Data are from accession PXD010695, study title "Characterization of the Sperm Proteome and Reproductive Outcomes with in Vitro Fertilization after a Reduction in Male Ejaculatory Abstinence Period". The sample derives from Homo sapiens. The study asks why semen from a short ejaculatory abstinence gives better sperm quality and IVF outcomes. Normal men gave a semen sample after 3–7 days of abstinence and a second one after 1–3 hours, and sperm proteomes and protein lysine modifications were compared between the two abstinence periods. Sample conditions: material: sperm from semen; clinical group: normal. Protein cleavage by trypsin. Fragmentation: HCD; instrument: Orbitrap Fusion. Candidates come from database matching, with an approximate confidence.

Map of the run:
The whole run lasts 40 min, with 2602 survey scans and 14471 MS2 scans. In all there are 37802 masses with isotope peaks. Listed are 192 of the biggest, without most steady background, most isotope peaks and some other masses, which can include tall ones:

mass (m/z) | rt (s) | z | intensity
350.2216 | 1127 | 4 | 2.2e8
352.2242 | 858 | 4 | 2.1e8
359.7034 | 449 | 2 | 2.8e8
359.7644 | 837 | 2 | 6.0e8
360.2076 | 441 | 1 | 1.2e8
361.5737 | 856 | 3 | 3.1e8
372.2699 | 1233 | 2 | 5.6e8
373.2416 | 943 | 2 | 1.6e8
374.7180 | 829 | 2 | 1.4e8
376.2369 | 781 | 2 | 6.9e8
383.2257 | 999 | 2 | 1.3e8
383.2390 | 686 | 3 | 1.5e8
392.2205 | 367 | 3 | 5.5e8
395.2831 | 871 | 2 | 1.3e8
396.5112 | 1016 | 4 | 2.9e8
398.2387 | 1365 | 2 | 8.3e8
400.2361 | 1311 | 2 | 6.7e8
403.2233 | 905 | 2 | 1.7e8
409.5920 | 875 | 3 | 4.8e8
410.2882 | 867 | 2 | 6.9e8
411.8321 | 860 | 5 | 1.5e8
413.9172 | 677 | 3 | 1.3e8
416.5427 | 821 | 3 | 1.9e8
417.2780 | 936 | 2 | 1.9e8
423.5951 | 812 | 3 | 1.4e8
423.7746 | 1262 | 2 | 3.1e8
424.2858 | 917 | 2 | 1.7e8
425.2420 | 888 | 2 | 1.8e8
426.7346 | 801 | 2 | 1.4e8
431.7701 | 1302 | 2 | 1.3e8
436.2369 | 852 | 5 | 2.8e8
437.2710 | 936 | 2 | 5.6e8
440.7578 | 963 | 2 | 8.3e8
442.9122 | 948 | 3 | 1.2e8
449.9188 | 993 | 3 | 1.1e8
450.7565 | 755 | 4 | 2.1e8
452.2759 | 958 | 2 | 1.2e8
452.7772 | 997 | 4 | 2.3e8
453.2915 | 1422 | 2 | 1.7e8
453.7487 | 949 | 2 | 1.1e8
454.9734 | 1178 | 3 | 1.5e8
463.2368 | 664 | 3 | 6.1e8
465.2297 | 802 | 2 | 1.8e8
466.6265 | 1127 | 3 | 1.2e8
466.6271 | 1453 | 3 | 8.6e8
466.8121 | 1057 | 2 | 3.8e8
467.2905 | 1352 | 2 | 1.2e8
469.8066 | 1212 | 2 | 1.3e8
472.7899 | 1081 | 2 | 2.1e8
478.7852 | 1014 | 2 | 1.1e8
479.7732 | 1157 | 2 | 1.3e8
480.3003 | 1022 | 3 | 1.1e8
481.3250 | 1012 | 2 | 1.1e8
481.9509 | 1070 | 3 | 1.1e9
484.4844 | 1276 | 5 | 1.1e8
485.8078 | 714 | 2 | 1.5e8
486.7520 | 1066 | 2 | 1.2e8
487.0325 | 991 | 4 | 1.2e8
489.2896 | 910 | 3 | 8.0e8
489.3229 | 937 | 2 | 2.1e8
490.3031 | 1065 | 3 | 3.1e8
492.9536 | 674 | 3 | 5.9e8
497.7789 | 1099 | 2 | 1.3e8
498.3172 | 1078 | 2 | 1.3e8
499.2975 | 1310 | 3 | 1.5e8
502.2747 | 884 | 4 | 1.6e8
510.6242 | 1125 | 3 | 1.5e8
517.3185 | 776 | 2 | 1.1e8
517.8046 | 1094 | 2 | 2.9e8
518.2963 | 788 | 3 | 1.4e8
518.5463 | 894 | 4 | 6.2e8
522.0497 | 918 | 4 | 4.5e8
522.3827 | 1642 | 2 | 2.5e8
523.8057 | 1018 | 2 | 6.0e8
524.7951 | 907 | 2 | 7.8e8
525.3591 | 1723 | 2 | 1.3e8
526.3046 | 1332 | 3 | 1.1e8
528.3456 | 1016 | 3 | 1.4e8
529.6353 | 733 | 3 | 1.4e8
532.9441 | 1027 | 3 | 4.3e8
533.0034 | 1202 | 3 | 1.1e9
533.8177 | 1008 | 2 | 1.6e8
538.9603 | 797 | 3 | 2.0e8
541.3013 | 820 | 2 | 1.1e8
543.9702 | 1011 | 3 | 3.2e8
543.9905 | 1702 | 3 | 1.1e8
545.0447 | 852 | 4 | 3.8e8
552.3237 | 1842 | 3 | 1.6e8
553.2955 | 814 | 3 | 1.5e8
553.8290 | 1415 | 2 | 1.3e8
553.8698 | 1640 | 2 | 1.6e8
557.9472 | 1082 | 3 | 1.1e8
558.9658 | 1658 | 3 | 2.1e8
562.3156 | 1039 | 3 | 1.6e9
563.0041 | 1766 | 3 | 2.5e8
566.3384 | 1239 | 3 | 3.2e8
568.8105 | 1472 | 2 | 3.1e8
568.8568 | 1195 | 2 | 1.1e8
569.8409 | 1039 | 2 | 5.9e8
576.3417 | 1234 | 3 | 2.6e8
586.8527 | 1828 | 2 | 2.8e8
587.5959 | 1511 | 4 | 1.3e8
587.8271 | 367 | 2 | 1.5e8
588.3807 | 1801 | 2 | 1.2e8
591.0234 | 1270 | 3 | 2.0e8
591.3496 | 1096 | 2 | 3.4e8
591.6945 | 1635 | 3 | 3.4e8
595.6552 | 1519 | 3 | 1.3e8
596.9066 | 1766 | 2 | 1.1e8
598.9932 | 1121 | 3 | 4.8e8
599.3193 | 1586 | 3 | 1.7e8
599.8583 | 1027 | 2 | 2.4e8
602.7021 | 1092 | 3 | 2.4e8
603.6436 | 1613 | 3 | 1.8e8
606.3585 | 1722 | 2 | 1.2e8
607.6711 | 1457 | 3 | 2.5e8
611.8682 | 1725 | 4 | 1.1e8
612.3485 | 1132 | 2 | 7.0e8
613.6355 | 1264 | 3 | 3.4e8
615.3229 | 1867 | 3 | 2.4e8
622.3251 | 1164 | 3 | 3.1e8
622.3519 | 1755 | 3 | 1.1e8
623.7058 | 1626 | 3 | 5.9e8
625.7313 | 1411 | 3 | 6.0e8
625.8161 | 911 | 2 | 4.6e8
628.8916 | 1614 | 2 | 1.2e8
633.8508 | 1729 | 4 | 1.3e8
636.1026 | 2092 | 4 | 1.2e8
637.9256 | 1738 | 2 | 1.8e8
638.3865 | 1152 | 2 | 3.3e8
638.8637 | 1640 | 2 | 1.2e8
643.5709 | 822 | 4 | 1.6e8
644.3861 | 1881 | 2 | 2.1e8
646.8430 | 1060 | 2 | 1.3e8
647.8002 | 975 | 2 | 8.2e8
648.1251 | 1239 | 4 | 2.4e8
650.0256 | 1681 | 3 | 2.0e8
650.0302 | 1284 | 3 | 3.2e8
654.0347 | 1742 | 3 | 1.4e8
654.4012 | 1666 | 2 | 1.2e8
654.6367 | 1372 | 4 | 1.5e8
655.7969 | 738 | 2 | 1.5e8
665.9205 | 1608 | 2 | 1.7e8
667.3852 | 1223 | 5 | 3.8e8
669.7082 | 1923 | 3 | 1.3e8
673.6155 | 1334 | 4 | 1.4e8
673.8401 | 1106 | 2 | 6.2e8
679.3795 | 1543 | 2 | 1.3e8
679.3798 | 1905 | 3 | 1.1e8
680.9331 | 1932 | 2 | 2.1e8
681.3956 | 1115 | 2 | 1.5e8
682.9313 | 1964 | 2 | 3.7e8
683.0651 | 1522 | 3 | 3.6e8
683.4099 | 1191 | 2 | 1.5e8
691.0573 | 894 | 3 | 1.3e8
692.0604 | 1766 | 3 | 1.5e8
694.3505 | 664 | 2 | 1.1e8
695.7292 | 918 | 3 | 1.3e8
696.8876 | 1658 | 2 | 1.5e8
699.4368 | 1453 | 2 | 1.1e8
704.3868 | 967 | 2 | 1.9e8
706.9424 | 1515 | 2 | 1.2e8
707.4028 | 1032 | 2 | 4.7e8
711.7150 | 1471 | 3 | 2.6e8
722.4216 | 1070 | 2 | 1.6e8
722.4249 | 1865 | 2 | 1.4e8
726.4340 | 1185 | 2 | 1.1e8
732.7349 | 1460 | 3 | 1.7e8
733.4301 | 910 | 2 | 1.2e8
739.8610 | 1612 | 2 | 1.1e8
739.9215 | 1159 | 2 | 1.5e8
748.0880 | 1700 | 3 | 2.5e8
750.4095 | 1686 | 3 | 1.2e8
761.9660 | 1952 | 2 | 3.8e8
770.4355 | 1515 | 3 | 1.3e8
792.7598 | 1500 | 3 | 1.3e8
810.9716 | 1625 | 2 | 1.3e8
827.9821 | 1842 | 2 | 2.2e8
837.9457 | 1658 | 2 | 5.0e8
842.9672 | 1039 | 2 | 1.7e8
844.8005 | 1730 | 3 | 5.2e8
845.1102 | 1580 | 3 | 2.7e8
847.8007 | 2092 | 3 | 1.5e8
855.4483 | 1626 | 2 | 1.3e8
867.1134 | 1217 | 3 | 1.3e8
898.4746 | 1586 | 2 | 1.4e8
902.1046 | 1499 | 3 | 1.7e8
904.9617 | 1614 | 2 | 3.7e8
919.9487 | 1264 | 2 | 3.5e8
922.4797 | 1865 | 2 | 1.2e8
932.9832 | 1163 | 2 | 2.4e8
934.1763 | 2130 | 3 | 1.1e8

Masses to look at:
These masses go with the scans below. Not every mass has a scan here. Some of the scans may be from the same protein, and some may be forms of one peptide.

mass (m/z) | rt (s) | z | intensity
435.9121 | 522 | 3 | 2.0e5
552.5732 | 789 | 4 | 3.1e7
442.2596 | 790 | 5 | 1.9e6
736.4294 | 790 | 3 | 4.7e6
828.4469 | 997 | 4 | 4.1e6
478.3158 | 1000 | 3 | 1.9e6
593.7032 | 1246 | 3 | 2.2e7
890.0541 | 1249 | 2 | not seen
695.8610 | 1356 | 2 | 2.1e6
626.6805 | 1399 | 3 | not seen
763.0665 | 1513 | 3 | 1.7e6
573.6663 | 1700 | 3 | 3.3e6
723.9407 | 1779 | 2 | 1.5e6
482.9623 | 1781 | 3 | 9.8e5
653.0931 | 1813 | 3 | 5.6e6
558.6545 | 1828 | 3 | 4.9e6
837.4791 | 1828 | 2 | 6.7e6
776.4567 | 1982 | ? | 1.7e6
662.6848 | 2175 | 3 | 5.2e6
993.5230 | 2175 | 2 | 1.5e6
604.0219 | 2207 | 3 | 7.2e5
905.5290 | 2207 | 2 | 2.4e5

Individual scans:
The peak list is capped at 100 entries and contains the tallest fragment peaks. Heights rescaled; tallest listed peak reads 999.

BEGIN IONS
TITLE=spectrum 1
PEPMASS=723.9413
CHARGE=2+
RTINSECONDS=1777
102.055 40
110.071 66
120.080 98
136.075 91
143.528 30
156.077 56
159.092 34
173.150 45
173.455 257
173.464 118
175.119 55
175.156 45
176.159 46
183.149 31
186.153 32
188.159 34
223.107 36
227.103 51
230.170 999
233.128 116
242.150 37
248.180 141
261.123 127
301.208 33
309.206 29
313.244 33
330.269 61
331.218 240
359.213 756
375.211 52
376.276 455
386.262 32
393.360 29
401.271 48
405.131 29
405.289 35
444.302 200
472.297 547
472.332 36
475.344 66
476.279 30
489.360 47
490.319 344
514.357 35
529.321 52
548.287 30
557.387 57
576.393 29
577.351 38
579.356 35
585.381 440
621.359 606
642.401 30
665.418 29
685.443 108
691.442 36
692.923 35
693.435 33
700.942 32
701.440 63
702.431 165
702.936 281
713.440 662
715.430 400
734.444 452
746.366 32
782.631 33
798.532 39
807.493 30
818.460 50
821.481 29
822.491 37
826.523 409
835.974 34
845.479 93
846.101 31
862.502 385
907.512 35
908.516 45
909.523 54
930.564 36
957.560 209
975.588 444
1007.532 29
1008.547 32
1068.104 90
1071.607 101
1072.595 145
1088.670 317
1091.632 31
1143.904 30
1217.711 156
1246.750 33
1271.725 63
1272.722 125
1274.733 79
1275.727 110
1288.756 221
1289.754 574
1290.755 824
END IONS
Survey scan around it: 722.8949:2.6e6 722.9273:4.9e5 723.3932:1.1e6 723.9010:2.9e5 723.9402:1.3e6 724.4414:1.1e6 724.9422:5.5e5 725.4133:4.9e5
Best candidate: (tmt)-EILQIMNK(tmt)
Probability: 99%
Source protein: Polyribonucleotide nucleotidyltransferase 1, mitochondrial (PNPT1, Q8TCS8)
Fragment matches:
230.170  whole tag
359.213  b1
713.440  b4
621.359  y3
472.297  b2
376.276  y1
734.444  y4
975.588  y6
585.381  b3
826.523  b5
715.430  p-NH3^2
862.502  y5
490.319  y2
1088.670  y7
331.218  a1
957.560  b6
444.302  a2
685.443  a4
1071.607  b7
845.479  y5-NH3
557.387  a3
102.055  immonium E
798.532  a5
242.150  int(LQ)

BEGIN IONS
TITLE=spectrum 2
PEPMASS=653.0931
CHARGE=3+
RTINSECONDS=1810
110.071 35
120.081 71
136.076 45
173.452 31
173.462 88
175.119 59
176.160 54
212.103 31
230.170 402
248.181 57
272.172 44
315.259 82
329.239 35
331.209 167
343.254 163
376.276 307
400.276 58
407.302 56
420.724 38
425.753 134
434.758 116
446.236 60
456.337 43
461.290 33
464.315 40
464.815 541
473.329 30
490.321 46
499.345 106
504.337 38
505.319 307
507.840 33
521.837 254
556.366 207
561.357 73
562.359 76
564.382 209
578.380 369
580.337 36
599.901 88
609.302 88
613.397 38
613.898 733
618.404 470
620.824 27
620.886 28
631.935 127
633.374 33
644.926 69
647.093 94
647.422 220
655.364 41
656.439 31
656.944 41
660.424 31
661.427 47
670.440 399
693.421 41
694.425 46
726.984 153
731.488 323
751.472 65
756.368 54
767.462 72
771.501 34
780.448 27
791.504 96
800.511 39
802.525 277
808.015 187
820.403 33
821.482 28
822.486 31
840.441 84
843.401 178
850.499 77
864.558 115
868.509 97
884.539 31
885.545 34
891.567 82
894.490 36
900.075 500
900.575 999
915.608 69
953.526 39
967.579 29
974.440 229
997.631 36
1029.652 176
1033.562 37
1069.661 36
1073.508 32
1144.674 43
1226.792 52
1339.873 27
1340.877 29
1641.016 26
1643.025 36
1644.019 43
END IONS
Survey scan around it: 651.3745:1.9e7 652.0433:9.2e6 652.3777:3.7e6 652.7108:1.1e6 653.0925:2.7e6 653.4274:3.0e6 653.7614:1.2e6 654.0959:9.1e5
Best candidate: (tmt)-ILK(tmt)DNLAILEK(tmt)
Probability: 99%
Source protein: Calcium-binding protein 39-like (CAB39L, Q9H9S4)
Fragment matches:
613.898  b7^2
464.815  b4^2
618.404  y3
230.170  whole tag
670.440  b8^2
578.380  b6^2
731.488  y4
505.319  y2
376.276  y1
802.525  y5
521.837  b5^2
647.422  p-NH3^3
808.015  y10^2
1029.652  y7
343.254  b1
726.984  b9^2
791.504  b10^2
647.093  p-H2O^3
315.259  a1
915.608  y6
751.472  y9^2
407.302  b3^2
1226.792  b7
456.337  b2
1144.674  y8
1340.877  b8 13C
1339.873  b8

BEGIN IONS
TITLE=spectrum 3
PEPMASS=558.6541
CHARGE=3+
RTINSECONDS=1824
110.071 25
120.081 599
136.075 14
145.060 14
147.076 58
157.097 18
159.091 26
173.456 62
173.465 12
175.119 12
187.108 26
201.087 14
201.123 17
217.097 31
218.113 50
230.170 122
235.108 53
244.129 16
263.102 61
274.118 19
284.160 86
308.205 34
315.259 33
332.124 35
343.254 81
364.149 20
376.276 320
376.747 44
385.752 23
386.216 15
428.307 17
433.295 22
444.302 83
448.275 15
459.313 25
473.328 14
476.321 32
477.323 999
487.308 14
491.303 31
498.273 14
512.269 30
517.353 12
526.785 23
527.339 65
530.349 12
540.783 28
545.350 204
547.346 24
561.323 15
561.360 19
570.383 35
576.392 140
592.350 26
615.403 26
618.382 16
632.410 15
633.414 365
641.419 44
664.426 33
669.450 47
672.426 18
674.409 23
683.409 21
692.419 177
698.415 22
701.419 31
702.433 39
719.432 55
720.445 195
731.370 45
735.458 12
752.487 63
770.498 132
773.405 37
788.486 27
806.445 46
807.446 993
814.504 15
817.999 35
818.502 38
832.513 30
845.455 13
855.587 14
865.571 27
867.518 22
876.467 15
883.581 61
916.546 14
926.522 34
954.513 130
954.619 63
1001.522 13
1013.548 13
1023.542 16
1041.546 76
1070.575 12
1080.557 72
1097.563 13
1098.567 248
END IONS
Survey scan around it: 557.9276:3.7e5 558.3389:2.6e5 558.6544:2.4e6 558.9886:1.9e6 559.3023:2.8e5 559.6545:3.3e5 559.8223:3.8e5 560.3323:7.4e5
Best candidate: (tmt)-ITTFDFSGVTK(tmt)
Probability: 99%
Source protein: Leucine-rich repeat-containing protein 51 (LRRC51, Q96E66)
Fragment matches:
477.323  y2
807.446  b5
120.081  immonium F
633.414  y4
376.276  y1
1098.567  b8
545.350  b3
720.445  y5
692.419  b4
576.392  y3
954.513  b6
230.170  whole tag
444.302  b2
343.254  b1
1041.546  b7
1080.557  b8-H2O
527.339  b3-H2O
263.102  int(FD)
235.108  int(FS)
702.433  y5-H2O
926.522  a6
308.205  y4-H2O^2
664.426  a4
315.259  a1
217.097  int(FS-H2O)
615.403  y4-H2O
459.313  y2-H2O
674.409  b4-H2O
867.518  y6
364.149  int(TFD)
157.097  int(GV)
201.123  int(VT)
1023.542  b7-H2O
244.129  int(SGV)
145.060  int(SG)
1013.548  a7
517.353  a3
1070.575  a8

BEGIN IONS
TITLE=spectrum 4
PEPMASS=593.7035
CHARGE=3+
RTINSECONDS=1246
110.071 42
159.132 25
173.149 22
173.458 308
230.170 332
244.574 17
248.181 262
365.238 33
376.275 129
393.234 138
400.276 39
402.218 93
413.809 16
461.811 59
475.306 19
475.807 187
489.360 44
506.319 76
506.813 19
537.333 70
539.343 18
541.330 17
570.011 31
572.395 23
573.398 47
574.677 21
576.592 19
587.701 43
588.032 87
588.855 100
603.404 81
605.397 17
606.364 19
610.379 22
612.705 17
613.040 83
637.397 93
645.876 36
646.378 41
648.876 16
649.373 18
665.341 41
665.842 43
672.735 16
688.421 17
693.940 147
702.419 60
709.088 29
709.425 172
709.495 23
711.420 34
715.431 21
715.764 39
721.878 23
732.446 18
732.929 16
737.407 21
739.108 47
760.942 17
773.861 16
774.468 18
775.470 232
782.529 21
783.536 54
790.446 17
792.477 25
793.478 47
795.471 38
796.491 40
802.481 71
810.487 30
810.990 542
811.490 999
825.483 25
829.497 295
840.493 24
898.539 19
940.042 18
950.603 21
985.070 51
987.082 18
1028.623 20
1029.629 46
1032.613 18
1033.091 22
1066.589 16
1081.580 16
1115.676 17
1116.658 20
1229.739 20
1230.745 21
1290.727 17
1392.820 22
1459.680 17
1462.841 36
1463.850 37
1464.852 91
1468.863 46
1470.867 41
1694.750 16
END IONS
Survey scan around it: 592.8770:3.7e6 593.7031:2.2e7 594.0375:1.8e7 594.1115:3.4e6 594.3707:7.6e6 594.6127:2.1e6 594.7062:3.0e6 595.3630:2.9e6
Best candidate: (tmt)-YISK(tmt)PENLK(tmt)
Probability: 99%
Source protein: Calcium-binding protein 39-like (CAB39L, Q9H9S4) (or a close relative)
Fragment matches:
811.490  y5-H2O
230.170  whole tag
829.497  y5
475.807  b4^2
693.940  y8^2
393.234  b1
376.275  y1
588.855  b6^2
637.397  y7^2
588.032  p-NH3^3
603.404  y3
506.319  b2
702.419  b8^2
489.360  y2
587.701  p-H2O^3
646.378  b7^2 13C
645.876  b7^2
365.238  a1
950.603  b4
732.446  y4

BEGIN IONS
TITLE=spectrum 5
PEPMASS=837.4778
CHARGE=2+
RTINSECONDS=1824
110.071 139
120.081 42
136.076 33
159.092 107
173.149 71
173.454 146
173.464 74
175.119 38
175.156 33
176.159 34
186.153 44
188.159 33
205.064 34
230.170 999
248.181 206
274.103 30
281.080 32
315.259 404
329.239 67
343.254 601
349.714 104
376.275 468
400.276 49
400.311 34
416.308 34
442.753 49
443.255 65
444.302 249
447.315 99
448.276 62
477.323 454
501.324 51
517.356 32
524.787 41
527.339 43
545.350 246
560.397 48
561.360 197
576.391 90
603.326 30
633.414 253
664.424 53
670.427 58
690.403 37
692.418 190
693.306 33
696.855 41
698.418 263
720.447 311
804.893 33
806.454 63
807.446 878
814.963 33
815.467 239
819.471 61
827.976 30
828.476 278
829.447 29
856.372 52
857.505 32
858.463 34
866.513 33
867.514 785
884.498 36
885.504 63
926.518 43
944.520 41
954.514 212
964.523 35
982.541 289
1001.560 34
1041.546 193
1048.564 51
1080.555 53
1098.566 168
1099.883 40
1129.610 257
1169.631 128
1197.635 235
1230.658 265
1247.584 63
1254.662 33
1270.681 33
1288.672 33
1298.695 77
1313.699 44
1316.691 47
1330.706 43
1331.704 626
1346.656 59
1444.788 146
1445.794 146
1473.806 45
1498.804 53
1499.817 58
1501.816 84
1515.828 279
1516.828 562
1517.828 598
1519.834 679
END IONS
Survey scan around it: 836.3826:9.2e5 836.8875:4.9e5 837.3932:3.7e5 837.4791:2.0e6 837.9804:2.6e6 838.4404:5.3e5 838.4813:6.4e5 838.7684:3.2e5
Same neutral mass as scan 3, at another charge and at about the same time. Recurring here: scan 3's b7, b8, y1, y2, y3, y4, y5 and y6.
Best candidate: (tmt)-ITTFDFSGVTK(tmt)
Probability: 99%
Source protein: Leucine-rich repeat-containing protein 51 (LRRC51, Q96E66)
Fragment matches:
230.170  whole tag
807.446  b5
867.514  y6
1331.704  y10
343.254  b1
376.275  y1
477.323  y2
315.259  a1
720.447  y5
982.541  y7
828.476  p-H2O^2
1230.658  y9
1129.610  y8
633.414  y4
444.302  b2
545.350  b3
1197.635  b9
954.514  b6
1041.546  b7
692.418  b4
1098.566  b8
576.391  y3
1298.695  b10
664.424  a4
1080.555  b8-H2O
1313.699  y10-H2O
926.518  a6
527.339  b3-H2O
120.081  immonium F
964.523  y7-H2O
416.308  a2
1270.681  a10
517.356  a3

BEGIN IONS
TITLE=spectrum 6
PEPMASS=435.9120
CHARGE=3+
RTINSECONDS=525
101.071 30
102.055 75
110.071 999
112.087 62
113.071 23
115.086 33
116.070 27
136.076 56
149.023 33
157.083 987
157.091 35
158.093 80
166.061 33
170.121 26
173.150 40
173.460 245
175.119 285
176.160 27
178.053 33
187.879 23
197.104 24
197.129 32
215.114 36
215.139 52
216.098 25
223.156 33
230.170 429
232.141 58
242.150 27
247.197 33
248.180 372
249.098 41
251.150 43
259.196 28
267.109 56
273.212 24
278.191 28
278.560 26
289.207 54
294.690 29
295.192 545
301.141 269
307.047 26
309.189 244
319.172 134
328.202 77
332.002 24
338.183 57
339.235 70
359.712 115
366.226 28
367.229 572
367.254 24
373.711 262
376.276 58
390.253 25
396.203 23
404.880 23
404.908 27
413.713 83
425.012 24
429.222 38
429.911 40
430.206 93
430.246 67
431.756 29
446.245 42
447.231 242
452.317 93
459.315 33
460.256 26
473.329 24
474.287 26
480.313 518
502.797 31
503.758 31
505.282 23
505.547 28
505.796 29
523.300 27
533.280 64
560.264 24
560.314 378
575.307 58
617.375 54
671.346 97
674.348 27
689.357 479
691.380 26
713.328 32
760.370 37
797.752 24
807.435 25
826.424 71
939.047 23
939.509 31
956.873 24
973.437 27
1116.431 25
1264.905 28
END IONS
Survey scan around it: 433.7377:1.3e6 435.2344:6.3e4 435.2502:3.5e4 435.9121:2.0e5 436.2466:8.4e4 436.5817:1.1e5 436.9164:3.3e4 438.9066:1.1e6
Best candidate: (tmt)-HLHEIQSGR
Probability: 99%
Source protein: GTP-binding protein 2 (GTPBP2, Q9BX10)
Fragment matches:
110.071  immonium H
367.229  b1
480.313  b2
689.357  y6
230.170  whole tag
560.314  y5
175.119  y1
373.711  b4^2
309.189  b3^2
447.231  y4
319.172  y3
671.346  y6-H2O
452.317  a2
430.206  y4-NH3
413.713  y7^2
158.093  y1-NH3
102.055  immonium E
826.424  y7
339.235  a1
112.087  immonium R-NH3
232.141  y2
267.109  int(HE)
617.375  b3
251.150  int(LH)
249.098  int(HE-H2O)
429.911  p-H2O^3
429.222  y4-H2O
215.114  y2-NH3
223.156  int(LH-CO)
101.071  immonium Q
242.150  int(IQ)
216.098  int(QS)

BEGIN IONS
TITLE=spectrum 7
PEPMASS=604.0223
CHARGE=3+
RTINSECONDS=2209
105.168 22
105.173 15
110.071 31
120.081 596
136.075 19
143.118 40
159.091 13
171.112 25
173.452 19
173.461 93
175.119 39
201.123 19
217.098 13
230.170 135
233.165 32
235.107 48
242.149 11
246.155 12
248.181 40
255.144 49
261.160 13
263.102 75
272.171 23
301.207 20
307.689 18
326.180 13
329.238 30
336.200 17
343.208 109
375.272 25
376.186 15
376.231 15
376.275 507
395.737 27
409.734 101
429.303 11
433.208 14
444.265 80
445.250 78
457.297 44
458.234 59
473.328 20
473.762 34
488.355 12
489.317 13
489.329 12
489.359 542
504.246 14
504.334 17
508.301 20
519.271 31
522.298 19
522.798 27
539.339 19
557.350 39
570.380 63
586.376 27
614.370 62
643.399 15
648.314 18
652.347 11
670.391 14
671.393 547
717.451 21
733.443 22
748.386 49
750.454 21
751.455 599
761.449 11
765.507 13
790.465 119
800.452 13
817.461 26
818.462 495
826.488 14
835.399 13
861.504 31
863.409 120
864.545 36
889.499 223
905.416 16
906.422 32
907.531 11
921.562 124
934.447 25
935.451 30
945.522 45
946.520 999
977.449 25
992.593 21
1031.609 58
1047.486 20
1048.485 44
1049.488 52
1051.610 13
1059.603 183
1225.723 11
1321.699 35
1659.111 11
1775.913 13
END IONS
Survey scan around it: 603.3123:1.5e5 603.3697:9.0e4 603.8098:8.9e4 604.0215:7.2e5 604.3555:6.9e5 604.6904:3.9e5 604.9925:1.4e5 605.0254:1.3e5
Best candidate: (tmt)-VDLGGFAGLFDLK(tmt)
Probability: 99%
Source protein: Trifunctional purine biosynthetic protein adenosine-3 (GART, P22102)
Fragment matches:
946.520  b8
751.455  y4
120.081  immonium F
671.393  b5
489.359  y2
376.275  y1
818.462  b6
889.499  b7
1059.603  b9
230.170  whole tag
921.562  y6
790.465  a6
444.265  b2
263.102  int(FD)
614.370  b4
1031.609  a9
235.107  int(FD-CO)
143.118  int(LG-CO)
557.350  b3
864.545  y5
1321.699  b11
233.165  int(LF-CO)
861.504  a7
329.238  b1
586.376  y3-H2O
171.112  int(LG)
733.443  y4-H2O
992.593  y7
539.339  b3-H2O
643.399  a5
376.186  int(LFD)
376.231  y4^2
433.208  int(GLFD)
261.160  int(LF)
800.452  b6-H2O
242.149  int(AGL)

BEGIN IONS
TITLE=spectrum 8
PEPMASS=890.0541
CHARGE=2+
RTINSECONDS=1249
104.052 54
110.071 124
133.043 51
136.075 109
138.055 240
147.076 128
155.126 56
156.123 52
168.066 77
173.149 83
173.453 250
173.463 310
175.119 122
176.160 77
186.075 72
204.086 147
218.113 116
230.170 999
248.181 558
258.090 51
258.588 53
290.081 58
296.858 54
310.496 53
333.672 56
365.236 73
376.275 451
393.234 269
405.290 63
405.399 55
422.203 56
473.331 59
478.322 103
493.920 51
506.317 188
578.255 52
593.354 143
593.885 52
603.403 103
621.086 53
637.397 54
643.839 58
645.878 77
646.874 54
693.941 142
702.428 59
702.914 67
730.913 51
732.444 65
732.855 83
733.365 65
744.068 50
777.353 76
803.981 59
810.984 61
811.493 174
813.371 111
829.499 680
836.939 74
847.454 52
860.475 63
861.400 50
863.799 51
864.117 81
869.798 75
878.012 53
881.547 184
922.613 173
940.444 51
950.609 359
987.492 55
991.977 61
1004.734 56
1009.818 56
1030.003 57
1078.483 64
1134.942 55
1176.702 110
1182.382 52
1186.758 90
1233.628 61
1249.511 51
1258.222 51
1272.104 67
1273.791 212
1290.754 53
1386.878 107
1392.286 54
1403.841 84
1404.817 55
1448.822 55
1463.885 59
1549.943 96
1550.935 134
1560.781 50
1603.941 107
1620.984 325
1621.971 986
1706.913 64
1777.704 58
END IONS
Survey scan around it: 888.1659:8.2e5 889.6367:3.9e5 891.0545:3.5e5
Same neutral mass as scan 4, at another charge and at about the same time. The peaks in common include that scan's b7^2, b8^2, y1, y3, y4, y5, y7^2 and y8^2.
Best candidate: (tmt)-YISK(tmt)PENLK(tmt)
Probability: 99%
Source protein: Calcium-binding protein 39-like (CAB39L, Q9H9S4) (or a close relative)
Fragment matches:
230.170  whole tag
829.499  y5
376.275  y1
950.609  b4
393.234  b1
1273.791  y7
506.317  b2
881.547  p-NH3^2
811.493  y5-H2O
922.613  a4
593.354  b3
693.941  y8^2
1176.702  b6
136.075  immonium Y
1386.878  y8
478.322  a2
603.403  y3
1186.758  y6
1403.841  b8
645.878  b7^2
365.236  a1
732.444  y4
702.428  b8^2
637.397  y7^2
1290.754  b7
593.885  y6^2

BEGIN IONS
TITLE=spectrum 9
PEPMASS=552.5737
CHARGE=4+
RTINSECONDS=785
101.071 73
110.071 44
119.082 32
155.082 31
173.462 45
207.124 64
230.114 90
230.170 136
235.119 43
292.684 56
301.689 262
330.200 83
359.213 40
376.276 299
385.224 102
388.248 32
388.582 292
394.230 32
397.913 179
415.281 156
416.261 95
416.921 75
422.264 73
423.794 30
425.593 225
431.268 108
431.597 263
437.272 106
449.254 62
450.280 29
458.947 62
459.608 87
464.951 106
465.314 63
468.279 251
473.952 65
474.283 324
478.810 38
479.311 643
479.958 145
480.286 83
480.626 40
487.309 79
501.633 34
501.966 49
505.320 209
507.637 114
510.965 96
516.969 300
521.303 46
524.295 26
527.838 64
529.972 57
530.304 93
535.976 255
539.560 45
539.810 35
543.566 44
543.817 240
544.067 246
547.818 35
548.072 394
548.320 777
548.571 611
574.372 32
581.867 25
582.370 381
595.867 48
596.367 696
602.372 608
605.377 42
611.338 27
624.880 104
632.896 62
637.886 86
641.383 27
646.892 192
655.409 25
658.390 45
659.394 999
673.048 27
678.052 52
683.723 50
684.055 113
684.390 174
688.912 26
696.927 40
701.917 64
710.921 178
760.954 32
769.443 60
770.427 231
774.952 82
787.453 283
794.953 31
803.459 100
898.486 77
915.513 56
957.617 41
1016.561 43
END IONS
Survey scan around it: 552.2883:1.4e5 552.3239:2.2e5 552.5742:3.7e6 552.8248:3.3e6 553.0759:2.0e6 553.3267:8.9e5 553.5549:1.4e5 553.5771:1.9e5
Best candidate: (tmt)-ELK(tmt)QPHTQQGPEK(tmt)
Probability: 99%
Source protein: Leucine-rich repeat-containing protein 37A3 (LRRC37A3, O60309)
Fragment matches:
659.394  y4
548.320  p-NH3^4
596.367  b6^2
479.311  b4^2
548.571  p-NH3^4 13C
602.372  y3
548.072  p-H2O^4
474.283  b8^3
516.969  b9^3
376.276  y1
787.453  y5
431.597  b7^3
301.689  y3^2
535.976  b10^3
770.427  y5-NH3
505.320  y2
646.892  b7^2
397.913  b6^3
710.921  b8^2
415.281  b3^2
230.170  whole tag
385.224  y5-H2O^2
803.459  b10^2
230.114  int(TQ)
637.886  b7-H2O^2
330.200  y4^2
774.952  b9^2
487.309  y2-H2O
898.486  y6-NH3
101.071  immonium Q
701.917  b8-H2O^2
527.838  b5^2
207.124  int(PH-CO)
449.254  y6-H2O^2
769.443  y5-H2O
292.684  y3-H2O^2
915.513  y6
110.071  immonium H
1016.561  y7
235.119  int(PH)
957.617  b4
359.213  b1
394.230  y5^2
794.953  b10-NH3^2
155.082  int(GP)
641.383  y4-H2O
611.338  b12^3

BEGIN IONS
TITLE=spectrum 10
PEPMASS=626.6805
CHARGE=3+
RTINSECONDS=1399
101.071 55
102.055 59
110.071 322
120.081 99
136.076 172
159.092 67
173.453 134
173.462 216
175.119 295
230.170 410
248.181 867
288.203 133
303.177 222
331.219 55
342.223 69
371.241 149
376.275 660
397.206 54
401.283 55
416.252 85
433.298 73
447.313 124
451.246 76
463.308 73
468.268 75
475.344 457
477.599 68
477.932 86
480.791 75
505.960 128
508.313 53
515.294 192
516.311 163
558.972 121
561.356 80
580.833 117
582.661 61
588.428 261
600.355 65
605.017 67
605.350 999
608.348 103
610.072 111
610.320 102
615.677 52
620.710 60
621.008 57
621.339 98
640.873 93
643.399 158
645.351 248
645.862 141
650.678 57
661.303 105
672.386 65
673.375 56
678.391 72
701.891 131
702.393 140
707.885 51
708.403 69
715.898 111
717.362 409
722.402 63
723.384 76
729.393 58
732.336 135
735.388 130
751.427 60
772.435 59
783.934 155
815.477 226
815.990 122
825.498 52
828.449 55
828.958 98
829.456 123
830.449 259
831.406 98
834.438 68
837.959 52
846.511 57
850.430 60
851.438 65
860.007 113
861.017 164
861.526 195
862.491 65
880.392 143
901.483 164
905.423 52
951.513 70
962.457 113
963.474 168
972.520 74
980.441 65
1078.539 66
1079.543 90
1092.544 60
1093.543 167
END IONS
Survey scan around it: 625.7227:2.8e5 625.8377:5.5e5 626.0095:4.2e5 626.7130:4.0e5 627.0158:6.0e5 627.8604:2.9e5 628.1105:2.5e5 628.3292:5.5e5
Best candidate: (tmt)-ESGVDIAAGNM(ox)LVK(tmt)
Probability: 70%
Other contenders: another sequence or form (confidence 30%)
Source protein: Trifunctional purine biosynthetic protein adenosine-3 (GART, P22102), if the peptide is right
Fragment matches:
605.350  p-CH4SO^3
376.275  y1
475.344  y2
230.170  whole tag
717.362  b5
588.428  y3
830.449  b6
901.483  b7
621.339  p-NH3^3 13C
972.520  b8
102.055  immonium E
621.008  p-NH3^3
331.219  a1

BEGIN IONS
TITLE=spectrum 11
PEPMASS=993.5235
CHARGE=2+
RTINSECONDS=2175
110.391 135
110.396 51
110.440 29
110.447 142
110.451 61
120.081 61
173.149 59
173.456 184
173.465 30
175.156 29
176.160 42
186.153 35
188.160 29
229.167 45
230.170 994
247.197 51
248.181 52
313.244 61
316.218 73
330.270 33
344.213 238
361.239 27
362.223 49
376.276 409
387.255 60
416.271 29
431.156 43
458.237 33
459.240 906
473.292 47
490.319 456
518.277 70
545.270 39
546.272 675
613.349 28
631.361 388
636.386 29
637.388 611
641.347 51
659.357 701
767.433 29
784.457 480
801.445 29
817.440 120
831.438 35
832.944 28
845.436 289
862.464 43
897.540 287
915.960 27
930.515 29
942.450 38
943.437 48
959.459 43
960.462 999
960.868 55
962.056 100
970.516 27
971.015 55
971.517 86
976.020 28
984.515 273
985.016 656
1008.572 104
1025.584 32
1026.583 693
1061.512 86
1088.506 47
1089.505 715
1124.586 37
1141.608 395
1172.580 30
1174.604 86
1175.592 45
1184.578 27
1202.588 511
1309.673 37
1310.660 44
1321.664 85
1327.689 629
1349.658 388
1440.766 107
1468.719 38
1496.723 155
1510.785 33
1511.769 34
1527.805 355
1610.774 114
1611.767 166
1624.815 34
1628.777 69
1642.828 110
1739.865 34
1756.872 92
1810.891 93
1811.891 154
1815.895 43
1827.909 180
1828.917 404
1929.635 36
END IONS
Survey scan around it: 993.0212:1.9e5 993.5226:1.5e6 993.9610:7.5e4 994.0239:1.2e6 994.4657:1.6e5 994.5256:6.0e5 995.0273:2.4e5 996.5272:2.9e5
Best candidate: (tmt)-NDSIWDELFFNK(tmt)
Probability: 99%
Source protein: Long-chain-fatty-acid--CoA ligase 6 (ACSL6, Q9UKU0)
Fragment matches:
960.462  b6
230.170  whole tag
459.240  b2
1089.505  b7
659.357  b4
1026.583  y6
546.272  b3
985.016  p-NH3^2
1327.689  y8
637.388  y3
1202.588  b8
784.457  y4
490.319  y2
376.276  y1
1141.608  y7
631.361  a4
1349.658  b9
1527.805  y10
845.436  b5
897.540  y5
984.515  p-H2O^2
344.213  b1
1611.767  b11 13C
1496.723  b10
817.440  a5
1610.774  b11
1642.828  y11
1440.766  y9
1008.572  y6-H2O
1061.512  a7
1321.664  a9
316.218  a1
518.277  a3
120.081  immonium F
641.347  b4-H2O
943.437  b6-NH3
473.292  y2-NH3
1310.660  y8-NH3
431.156  int(WDE)
942.450  b6-H2O
1124.586  y7-NH3
1309.673  y8-H2O
1624.815  y11-H2O
1510.785  y10-NH3
767.433  y4-NH3
1184.578  b8-H2O

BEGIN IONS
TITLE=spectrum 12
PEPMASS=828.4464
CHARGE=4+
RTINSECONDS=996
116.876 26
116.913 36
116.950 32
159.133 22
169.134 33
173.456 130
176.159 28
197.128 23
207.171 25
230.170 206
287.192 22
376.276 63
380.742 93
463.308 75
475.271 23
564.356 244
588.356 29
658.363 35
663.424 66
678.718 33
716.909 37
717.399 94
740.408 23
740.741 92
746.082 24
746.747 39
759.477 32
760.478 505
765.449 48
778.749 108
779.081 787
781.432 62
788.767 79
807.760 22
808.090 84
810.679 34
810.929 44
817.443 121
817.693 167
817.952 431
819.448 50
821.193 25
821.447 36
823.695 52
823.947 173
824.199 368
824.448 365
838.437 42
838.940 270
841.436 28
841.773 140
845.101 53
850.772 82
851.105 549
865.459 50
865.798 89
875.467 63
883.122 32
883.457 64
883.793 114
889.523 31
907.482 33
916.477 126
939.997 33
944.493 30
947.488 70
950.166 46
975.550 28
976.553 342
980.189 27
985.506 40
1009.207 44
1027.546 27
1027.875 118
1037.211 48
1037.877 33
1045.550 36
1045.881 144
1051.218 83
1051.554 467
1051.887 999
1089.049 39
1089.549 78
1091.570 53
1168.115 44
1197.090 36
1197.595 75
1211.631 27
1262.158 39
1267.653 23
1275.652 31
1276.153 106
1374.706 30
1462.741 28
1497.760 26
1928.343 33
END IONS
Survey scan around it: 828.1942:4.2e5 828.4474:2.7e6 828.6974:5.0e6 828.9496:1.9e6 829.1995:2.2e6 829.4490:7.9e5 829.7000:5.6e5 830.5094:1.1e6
Best candidate: (tmt)-GSTIETEQK(tmt)EDK(tmt)GEDSEPVTSK(tmt)
Probability: 99%
Source protein: Protein enabled homolog (ENAH, Q8N8S7)
Fragment matches:
779.081  b15^3
851.105  b17^3
760.478  y5
817.952  y11^2
824.199  p-NH3^4
824.448  p-NH3^4 13C
976.553  y7
838.940  b11^2
564.356  y3
230.170  whole tag
823.947  p-H2O^4
916.477  b19^3
883.793  b18^3 13C
1276.153  b17^2
717.399  b5
380.742  y5^2
740.741  b14^3
865.798  y17^3 13C
808.090  b16^3
788.767  y15^3
463.308  y2
947.488  b7
663.424  y4
883.457  b18^3
875.467  y12^2
376.276  y1
781.432  b10^2
1091.570  y8
865.459  y17^3
950.166  b20^3
1168.115  b15^2
716.909  b9^2
939.997  y13^2
169.134  int(PV-CO)
678.718  b12^3
889.523  y6
588.356  b4
1211.631  b16^2
746.082  y14^3
197.128  int(PV)
475.271  b3
287.192  b1

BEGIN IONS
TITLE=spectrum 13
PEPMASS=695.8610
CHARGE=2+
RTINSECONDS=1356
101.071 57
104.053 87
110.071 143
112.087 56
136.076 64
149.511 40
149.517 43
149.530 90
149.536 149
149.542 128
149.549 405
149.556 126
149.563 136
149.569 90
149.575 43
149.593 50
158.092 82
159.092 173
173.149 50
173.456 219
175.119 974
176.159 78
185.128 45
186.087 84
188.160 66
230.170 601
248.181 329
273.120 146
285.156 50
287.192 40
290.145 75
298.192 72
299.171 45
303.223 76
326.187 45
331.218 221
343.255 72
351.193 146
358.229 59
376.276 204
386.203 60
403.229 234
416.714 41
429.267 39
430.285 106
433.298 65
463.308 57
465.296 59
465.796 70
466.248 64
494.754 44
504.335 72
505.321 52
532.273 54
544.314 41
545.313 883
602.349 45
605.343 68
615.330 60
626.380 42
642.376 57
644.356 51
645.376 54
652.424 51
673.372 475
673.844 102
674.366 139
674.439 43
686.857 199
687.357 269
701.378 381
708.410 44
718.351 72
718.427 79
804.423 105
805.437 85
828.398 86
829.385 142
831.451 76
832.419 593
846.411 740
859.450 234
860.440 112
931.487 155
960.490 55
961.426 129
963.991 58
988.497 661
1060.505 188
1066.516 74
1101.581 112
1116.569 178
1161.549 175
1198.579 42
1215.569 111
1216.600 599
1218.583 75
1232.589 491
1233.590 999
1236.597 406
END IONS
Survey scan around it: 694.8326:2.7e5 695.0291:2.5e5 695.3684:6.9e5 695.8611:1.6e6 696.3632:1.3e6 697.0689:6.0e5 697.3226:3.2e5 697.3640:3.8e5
Best candidate: (tmt)-TVDQWEIDR
Probability: 99%
Source protein: Tyrosine-protein kinase FRK (FRK, P42685)
Fragment matches:
175.119  y1
545.313  b3
846.411  y6
988.497  b6
230.170  whole tag
1216.600  b8
673.372  b4
687.357  p-H2O^2 13C
859.450  b5
403.229  y3
331.218  b1
686.857  p-H2O^2
1060.505  y8
159.092  immonium W
273.120  y2-NH3
829.385  y6-NH3
1101.581  b7
430.285  b2
828.398  y6-H2O
158.092  y1-NH3
303.223  a1
831.451  a5
290.145  y2
718.351  y5
386.203  y3-NH3
101.071  immonium Q
112.087  immonium R-NH3
532.273  y4
645.376  a4

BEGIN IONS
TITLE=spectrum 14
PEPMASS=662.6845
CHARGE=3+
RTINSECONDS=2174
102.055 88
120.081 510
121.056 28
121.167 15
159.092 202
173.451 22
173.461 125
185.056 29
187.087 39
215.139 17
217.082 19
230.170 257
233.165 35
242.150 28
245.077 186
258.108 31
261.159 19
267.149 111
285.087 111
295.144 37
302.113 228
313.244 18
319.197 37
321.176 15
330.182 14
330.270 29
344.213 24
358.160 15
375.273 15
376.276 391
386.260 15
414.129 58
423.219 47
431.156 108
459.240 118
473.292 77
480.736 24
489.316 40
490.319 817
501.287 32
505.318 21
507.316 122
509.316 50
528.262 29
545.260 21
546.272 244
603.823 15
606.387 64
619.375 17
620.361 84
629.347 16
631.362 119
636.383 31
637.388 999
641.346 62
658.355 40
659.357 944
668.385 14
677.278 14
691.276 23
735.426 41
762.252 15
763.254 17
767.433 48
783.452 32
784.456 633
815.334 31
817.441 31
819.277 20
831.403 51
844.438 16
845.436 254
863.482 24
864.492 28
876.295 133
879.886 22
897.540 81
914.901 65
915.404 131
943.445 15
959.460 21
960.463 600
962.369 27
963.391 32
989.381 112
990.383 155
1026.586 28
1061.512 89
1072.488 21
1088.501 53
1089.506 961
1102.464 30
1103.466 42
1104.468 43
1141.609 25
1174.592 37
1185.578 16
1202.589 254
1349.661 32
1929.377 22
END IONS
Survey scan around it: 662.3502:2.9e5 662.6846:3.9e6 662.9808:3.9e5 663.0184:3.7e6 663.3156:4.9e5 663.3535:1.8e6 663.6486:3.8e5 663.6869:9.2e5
The same neutral mass as scan 11, in a different charge state and at about the same time. Recurring here: that scan's b9, y1, y2, y3, y4, y5, y6 and y7.
Best candidate: (tmt)-NDSIWDELFFNK(tmt)
Probability: 99%
Source protein: Long-chain-fatty-acid--CoA ligase 6 (ACSL6, Q9UKU0)
Fragment matches:
637.388  y3
1089.506  b7
659.357  b4
490.319  y2
784.456  y4
960.463  b6
120.081  immonium F
376.276  y1
230.170  whole tag
1202.589  b8
845.436  b5
546.272  b3
302.113  int(WD)
159.092  immonium W
245.077  int(DE)
631.362  a4
459.240  b2
267.149  int(FF-CO)
431.156  int(WDE)
1061.512  a7
102.055  immonium E
620.361  y3-NH3
897.540  y5
473.292  y2-NH3
641.346  b4-H2O
767.433  y4-NH3
1174.592  a8
319.197  y3^2
295.144  int(FF)
233.165  int(LF-CO)
1349.661  b9
817.441  a5
528.262  b3-H2O
1026.586  y6
1141.609  y7
344.213  b1
1072.488  b7-NH3
217.082  int(DE-CO)
261.159  int(LF)
619.375  y3-H2O
358.160  int(DEL)
943.445  b6-NH3

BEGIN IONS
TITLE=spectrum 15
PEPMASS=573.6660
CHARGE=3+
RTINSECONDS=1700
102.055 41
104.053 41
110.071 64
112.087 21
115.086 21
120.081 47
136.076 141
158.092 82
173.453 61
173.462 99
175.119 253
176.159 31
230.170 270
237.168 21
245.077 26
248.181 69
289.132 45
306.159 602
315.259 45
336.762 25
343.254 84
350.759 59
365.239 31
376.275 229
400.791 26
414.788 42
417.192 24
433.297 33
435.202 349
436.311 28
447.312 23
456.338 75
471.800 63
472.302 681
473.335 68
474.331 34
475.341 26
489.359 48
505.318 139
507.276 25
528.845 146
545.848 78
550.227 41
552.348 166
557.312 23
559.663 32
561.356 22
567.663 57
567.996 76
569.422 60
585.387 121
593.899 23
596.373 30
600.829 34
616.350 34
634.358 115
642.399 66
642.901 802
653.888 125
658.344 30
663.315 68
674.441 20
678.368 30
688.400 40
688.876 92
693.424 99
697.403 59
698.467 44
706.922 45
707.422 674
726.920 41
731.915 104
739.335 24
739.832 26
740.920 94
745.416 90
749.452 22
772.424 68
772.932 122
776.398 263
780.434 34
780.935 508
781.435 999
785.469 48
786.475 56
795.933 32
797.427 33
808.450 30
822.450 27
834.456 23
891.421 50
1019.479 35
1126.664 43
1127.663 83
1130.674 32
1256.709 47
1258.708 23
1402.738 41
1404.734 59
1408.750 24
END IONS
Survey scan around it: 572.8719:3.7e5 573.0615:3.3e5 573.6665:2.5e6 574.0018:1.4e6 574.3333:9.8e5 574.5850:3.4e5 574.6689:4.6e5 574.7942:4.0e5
Best candidate: (tmt)-LK(tmt)QDILDEMR
Probability: 99%
Source protein: Protein enabled homolog (ENAH, Q8N8S7)
Fragment matches:
642.901  b7^2
472.302  b4^2
707.422  b8^2
306.159  y2
435.202  y3
230.170  whole tag
776.398  y6
175.119  y1
528.845  b5^2
585.387  b6^2
688.876  y9^2
343.254  b1
158.092  y1-NH3
567.996  p-NH3^3
663.315  y5
350.759  b2^2
567.663  p-H2O^3
891.421  y7
289.132  y2-NH3
315.259  a1
414.788  b3^2
550.227  y4
104.053  immonium M
102.055  immonium E
1019.479  y8
245.077  int(DE)
417.192  y3-H2O
112.087  immonium R-NH3

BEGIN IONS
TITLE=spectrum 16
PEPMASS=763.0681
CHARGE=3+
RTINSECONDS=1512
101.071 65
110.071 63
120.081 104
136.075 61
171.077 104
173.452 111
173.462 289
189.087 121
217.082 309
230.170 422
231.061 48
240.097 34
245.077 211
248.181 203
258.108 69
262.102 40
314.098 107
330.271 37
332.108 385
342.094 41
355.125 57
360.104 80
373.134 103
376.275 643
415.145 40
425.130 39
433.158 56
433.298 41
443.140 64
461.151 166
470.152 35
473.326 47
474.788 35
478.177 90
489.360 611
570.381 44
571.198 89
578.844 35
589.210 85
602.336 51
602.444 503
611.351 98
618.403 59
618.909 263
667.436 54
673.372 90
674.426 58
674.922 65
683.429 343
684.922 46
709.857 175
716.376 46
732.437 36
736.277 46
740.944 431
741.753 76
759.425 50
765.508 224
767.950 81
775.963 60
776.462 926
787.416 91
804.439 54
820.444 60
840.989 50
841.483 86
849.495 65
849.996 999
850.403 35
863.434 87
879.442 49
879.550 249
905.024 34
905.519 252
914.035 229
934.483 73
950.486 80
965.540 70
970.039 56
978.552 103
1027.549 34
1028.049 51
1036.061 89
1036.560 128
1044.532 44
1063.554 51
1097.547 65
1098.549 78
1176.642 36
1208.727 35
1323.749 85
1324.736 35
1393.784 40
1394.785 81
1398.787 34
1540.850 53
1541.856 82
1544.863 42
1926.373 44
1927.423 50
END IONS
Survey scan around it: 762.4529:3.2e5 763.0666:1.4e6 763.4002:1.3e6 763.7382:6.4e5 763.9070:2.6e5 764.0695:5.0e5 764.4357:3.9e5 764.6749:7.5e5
Best candidate: TDDEQFADEK(tmt)NYLIK(tmt)
Probability: 99%
Source protein: Calcium-binding protein 39-like (CAB39L, Q9H9S4)
Fragment matches:
849.996  y10^2
776.462  y9^2
376.275  y1
489.360  y2
602.444  y3
740.944  y8^2
230.170  whole tag
332.108  b3
683.429  y7^2
217.082  b2
618.909  y6^2
905.519  y11-NH3^2
879.550  y5
765.508  y4
245.077  int(DE)
461.151  b4
1036.560  y13^2 13C
189.087  a2
314.098  b3-H2O
120.081  immonium F
373.134  int(DEQ)
978.552  y12^2
673.372  int(ADEK(tmt))
1036.061  y13^2
571.198  b5-H2O
841.483  y10-NH3^2
589.210  b5
767.950  y9-NH3^2
360.104  int(DDE)
258.108  int(EQ)
101.071  immonium Q
674.922  y7-NH3^2
443.140  b4-H2O
136.075  immonium Y
674.426  y7-H2O^2
355.125  int(DEQ-H2O)
970.039  y12-NH3^2
433.158  a4
1028.049  y13-NH3^2 13C
602.336  int(DEK(tmt))
840.989  y10-H2O^2
231.061  int(DD)
716.376  int(DEK(tmt)N)
736.277  b6
342.094  int(DDE-H2O)
1027.549  y13-NH3^2
240.097  int(EQ-H2O)
905.024  y11-H2O^2

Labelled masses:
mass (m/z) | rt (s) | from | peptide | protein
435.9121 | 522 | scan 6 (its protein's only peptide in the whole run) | (tmt)-HLHEIQSGR | GTPBP2 (rests on one peptide)
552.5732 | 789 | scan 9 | (tmt)-ELK(tmt)QPHTQQGPEK(tmt) | LRRC37A3
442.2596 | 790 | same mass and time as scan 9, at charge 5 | (tmt)-ELK(tmt)QPHTQQGPEK(tmt) | LRRC37A3
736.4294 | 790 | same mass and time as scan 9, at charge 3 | (tmt)-ELK(tmt)QPHTQQGPEK(tmt) | LRRC37A3
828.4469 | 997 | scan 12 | (tmt)-GSTIETEQK(tmt)EDK(tmt)GEDSEPVTSK(tmt) | ENAH
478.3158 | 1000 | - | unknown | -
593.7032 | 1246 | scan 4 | (tmt)-YISK(tmt)PENLK(tmt) | CAB39L (or a close relative)
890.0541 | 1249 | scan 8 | (tmt)-YISK(tmt)PENLK(tmt) | CAB39L (or a close relative)
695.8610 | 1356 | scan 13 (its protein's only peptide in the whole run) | (tmt)-TVDQWEIDR | FRK (rests on one peptide)
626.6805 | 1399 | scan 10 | (tmt)-ESGVDIAAGNM(ox)LVK(tmt) (uncertain) | GART, if the peptide is right
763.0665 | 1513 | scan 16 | TDDEQFADEK(tmt)NYLIK(tmt) | CAB39L
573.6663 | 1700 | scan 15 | (tmt)-LK(tmt)QDILDEMR | ENAH
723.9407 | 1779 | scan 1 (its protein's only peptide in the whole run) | (tmt)-EILQIMNK(tmt) | PNPT1 (rests on one peptide)
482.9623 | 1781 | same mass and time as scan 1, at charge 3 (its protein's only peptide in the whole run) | (tmt)-EILQIMNK(tmt) | PNPT1 (rests on one peptide)
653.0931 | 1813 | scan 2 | (tmt)-ILK(tmt)DNLAILEK(tmt) | CAB39L
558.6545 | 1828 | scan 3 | (tmt)-ITTFDFSGVTK(tmt) | LRRC51
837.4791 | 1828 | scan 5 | (tmt)-ITTFDFSGVTK(tmt) | LRRC51
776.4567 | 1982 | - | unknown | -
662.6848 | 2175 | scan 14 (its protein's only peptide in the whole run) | (tmt)-NDSIWDELFFNK(tmt) | ACSL6 (rests on one peptide)
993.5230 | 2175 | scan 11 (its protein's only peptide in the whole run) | (tmt)-NDSIWDELFFNK(tmt) | ACSL6 (rests on one peptide)
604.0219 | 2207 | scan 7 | (tmt)-VDLGGFAGLFDLK(tmt) | GART
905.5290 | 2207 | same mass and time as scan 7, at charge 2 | (tmt)-VDLGGFAGLFDLK(tmt) | GART

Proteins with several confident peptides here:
- Scans 2, 4, 8 and 16: 3 peptides of Calcium-binding protein 39-like (CAB39L, Q9H9S4). These scans cover residues 20-30, 248-256 and 313-327 of its 337 residues. 1 of the peptides could also come from a close relative.
- Scans 12 and 15: 2 peptides of Protein enabled homolog (ENAH, Q8N8S7). These scans cover residues 462-483 and 558-567 of its 591 residues.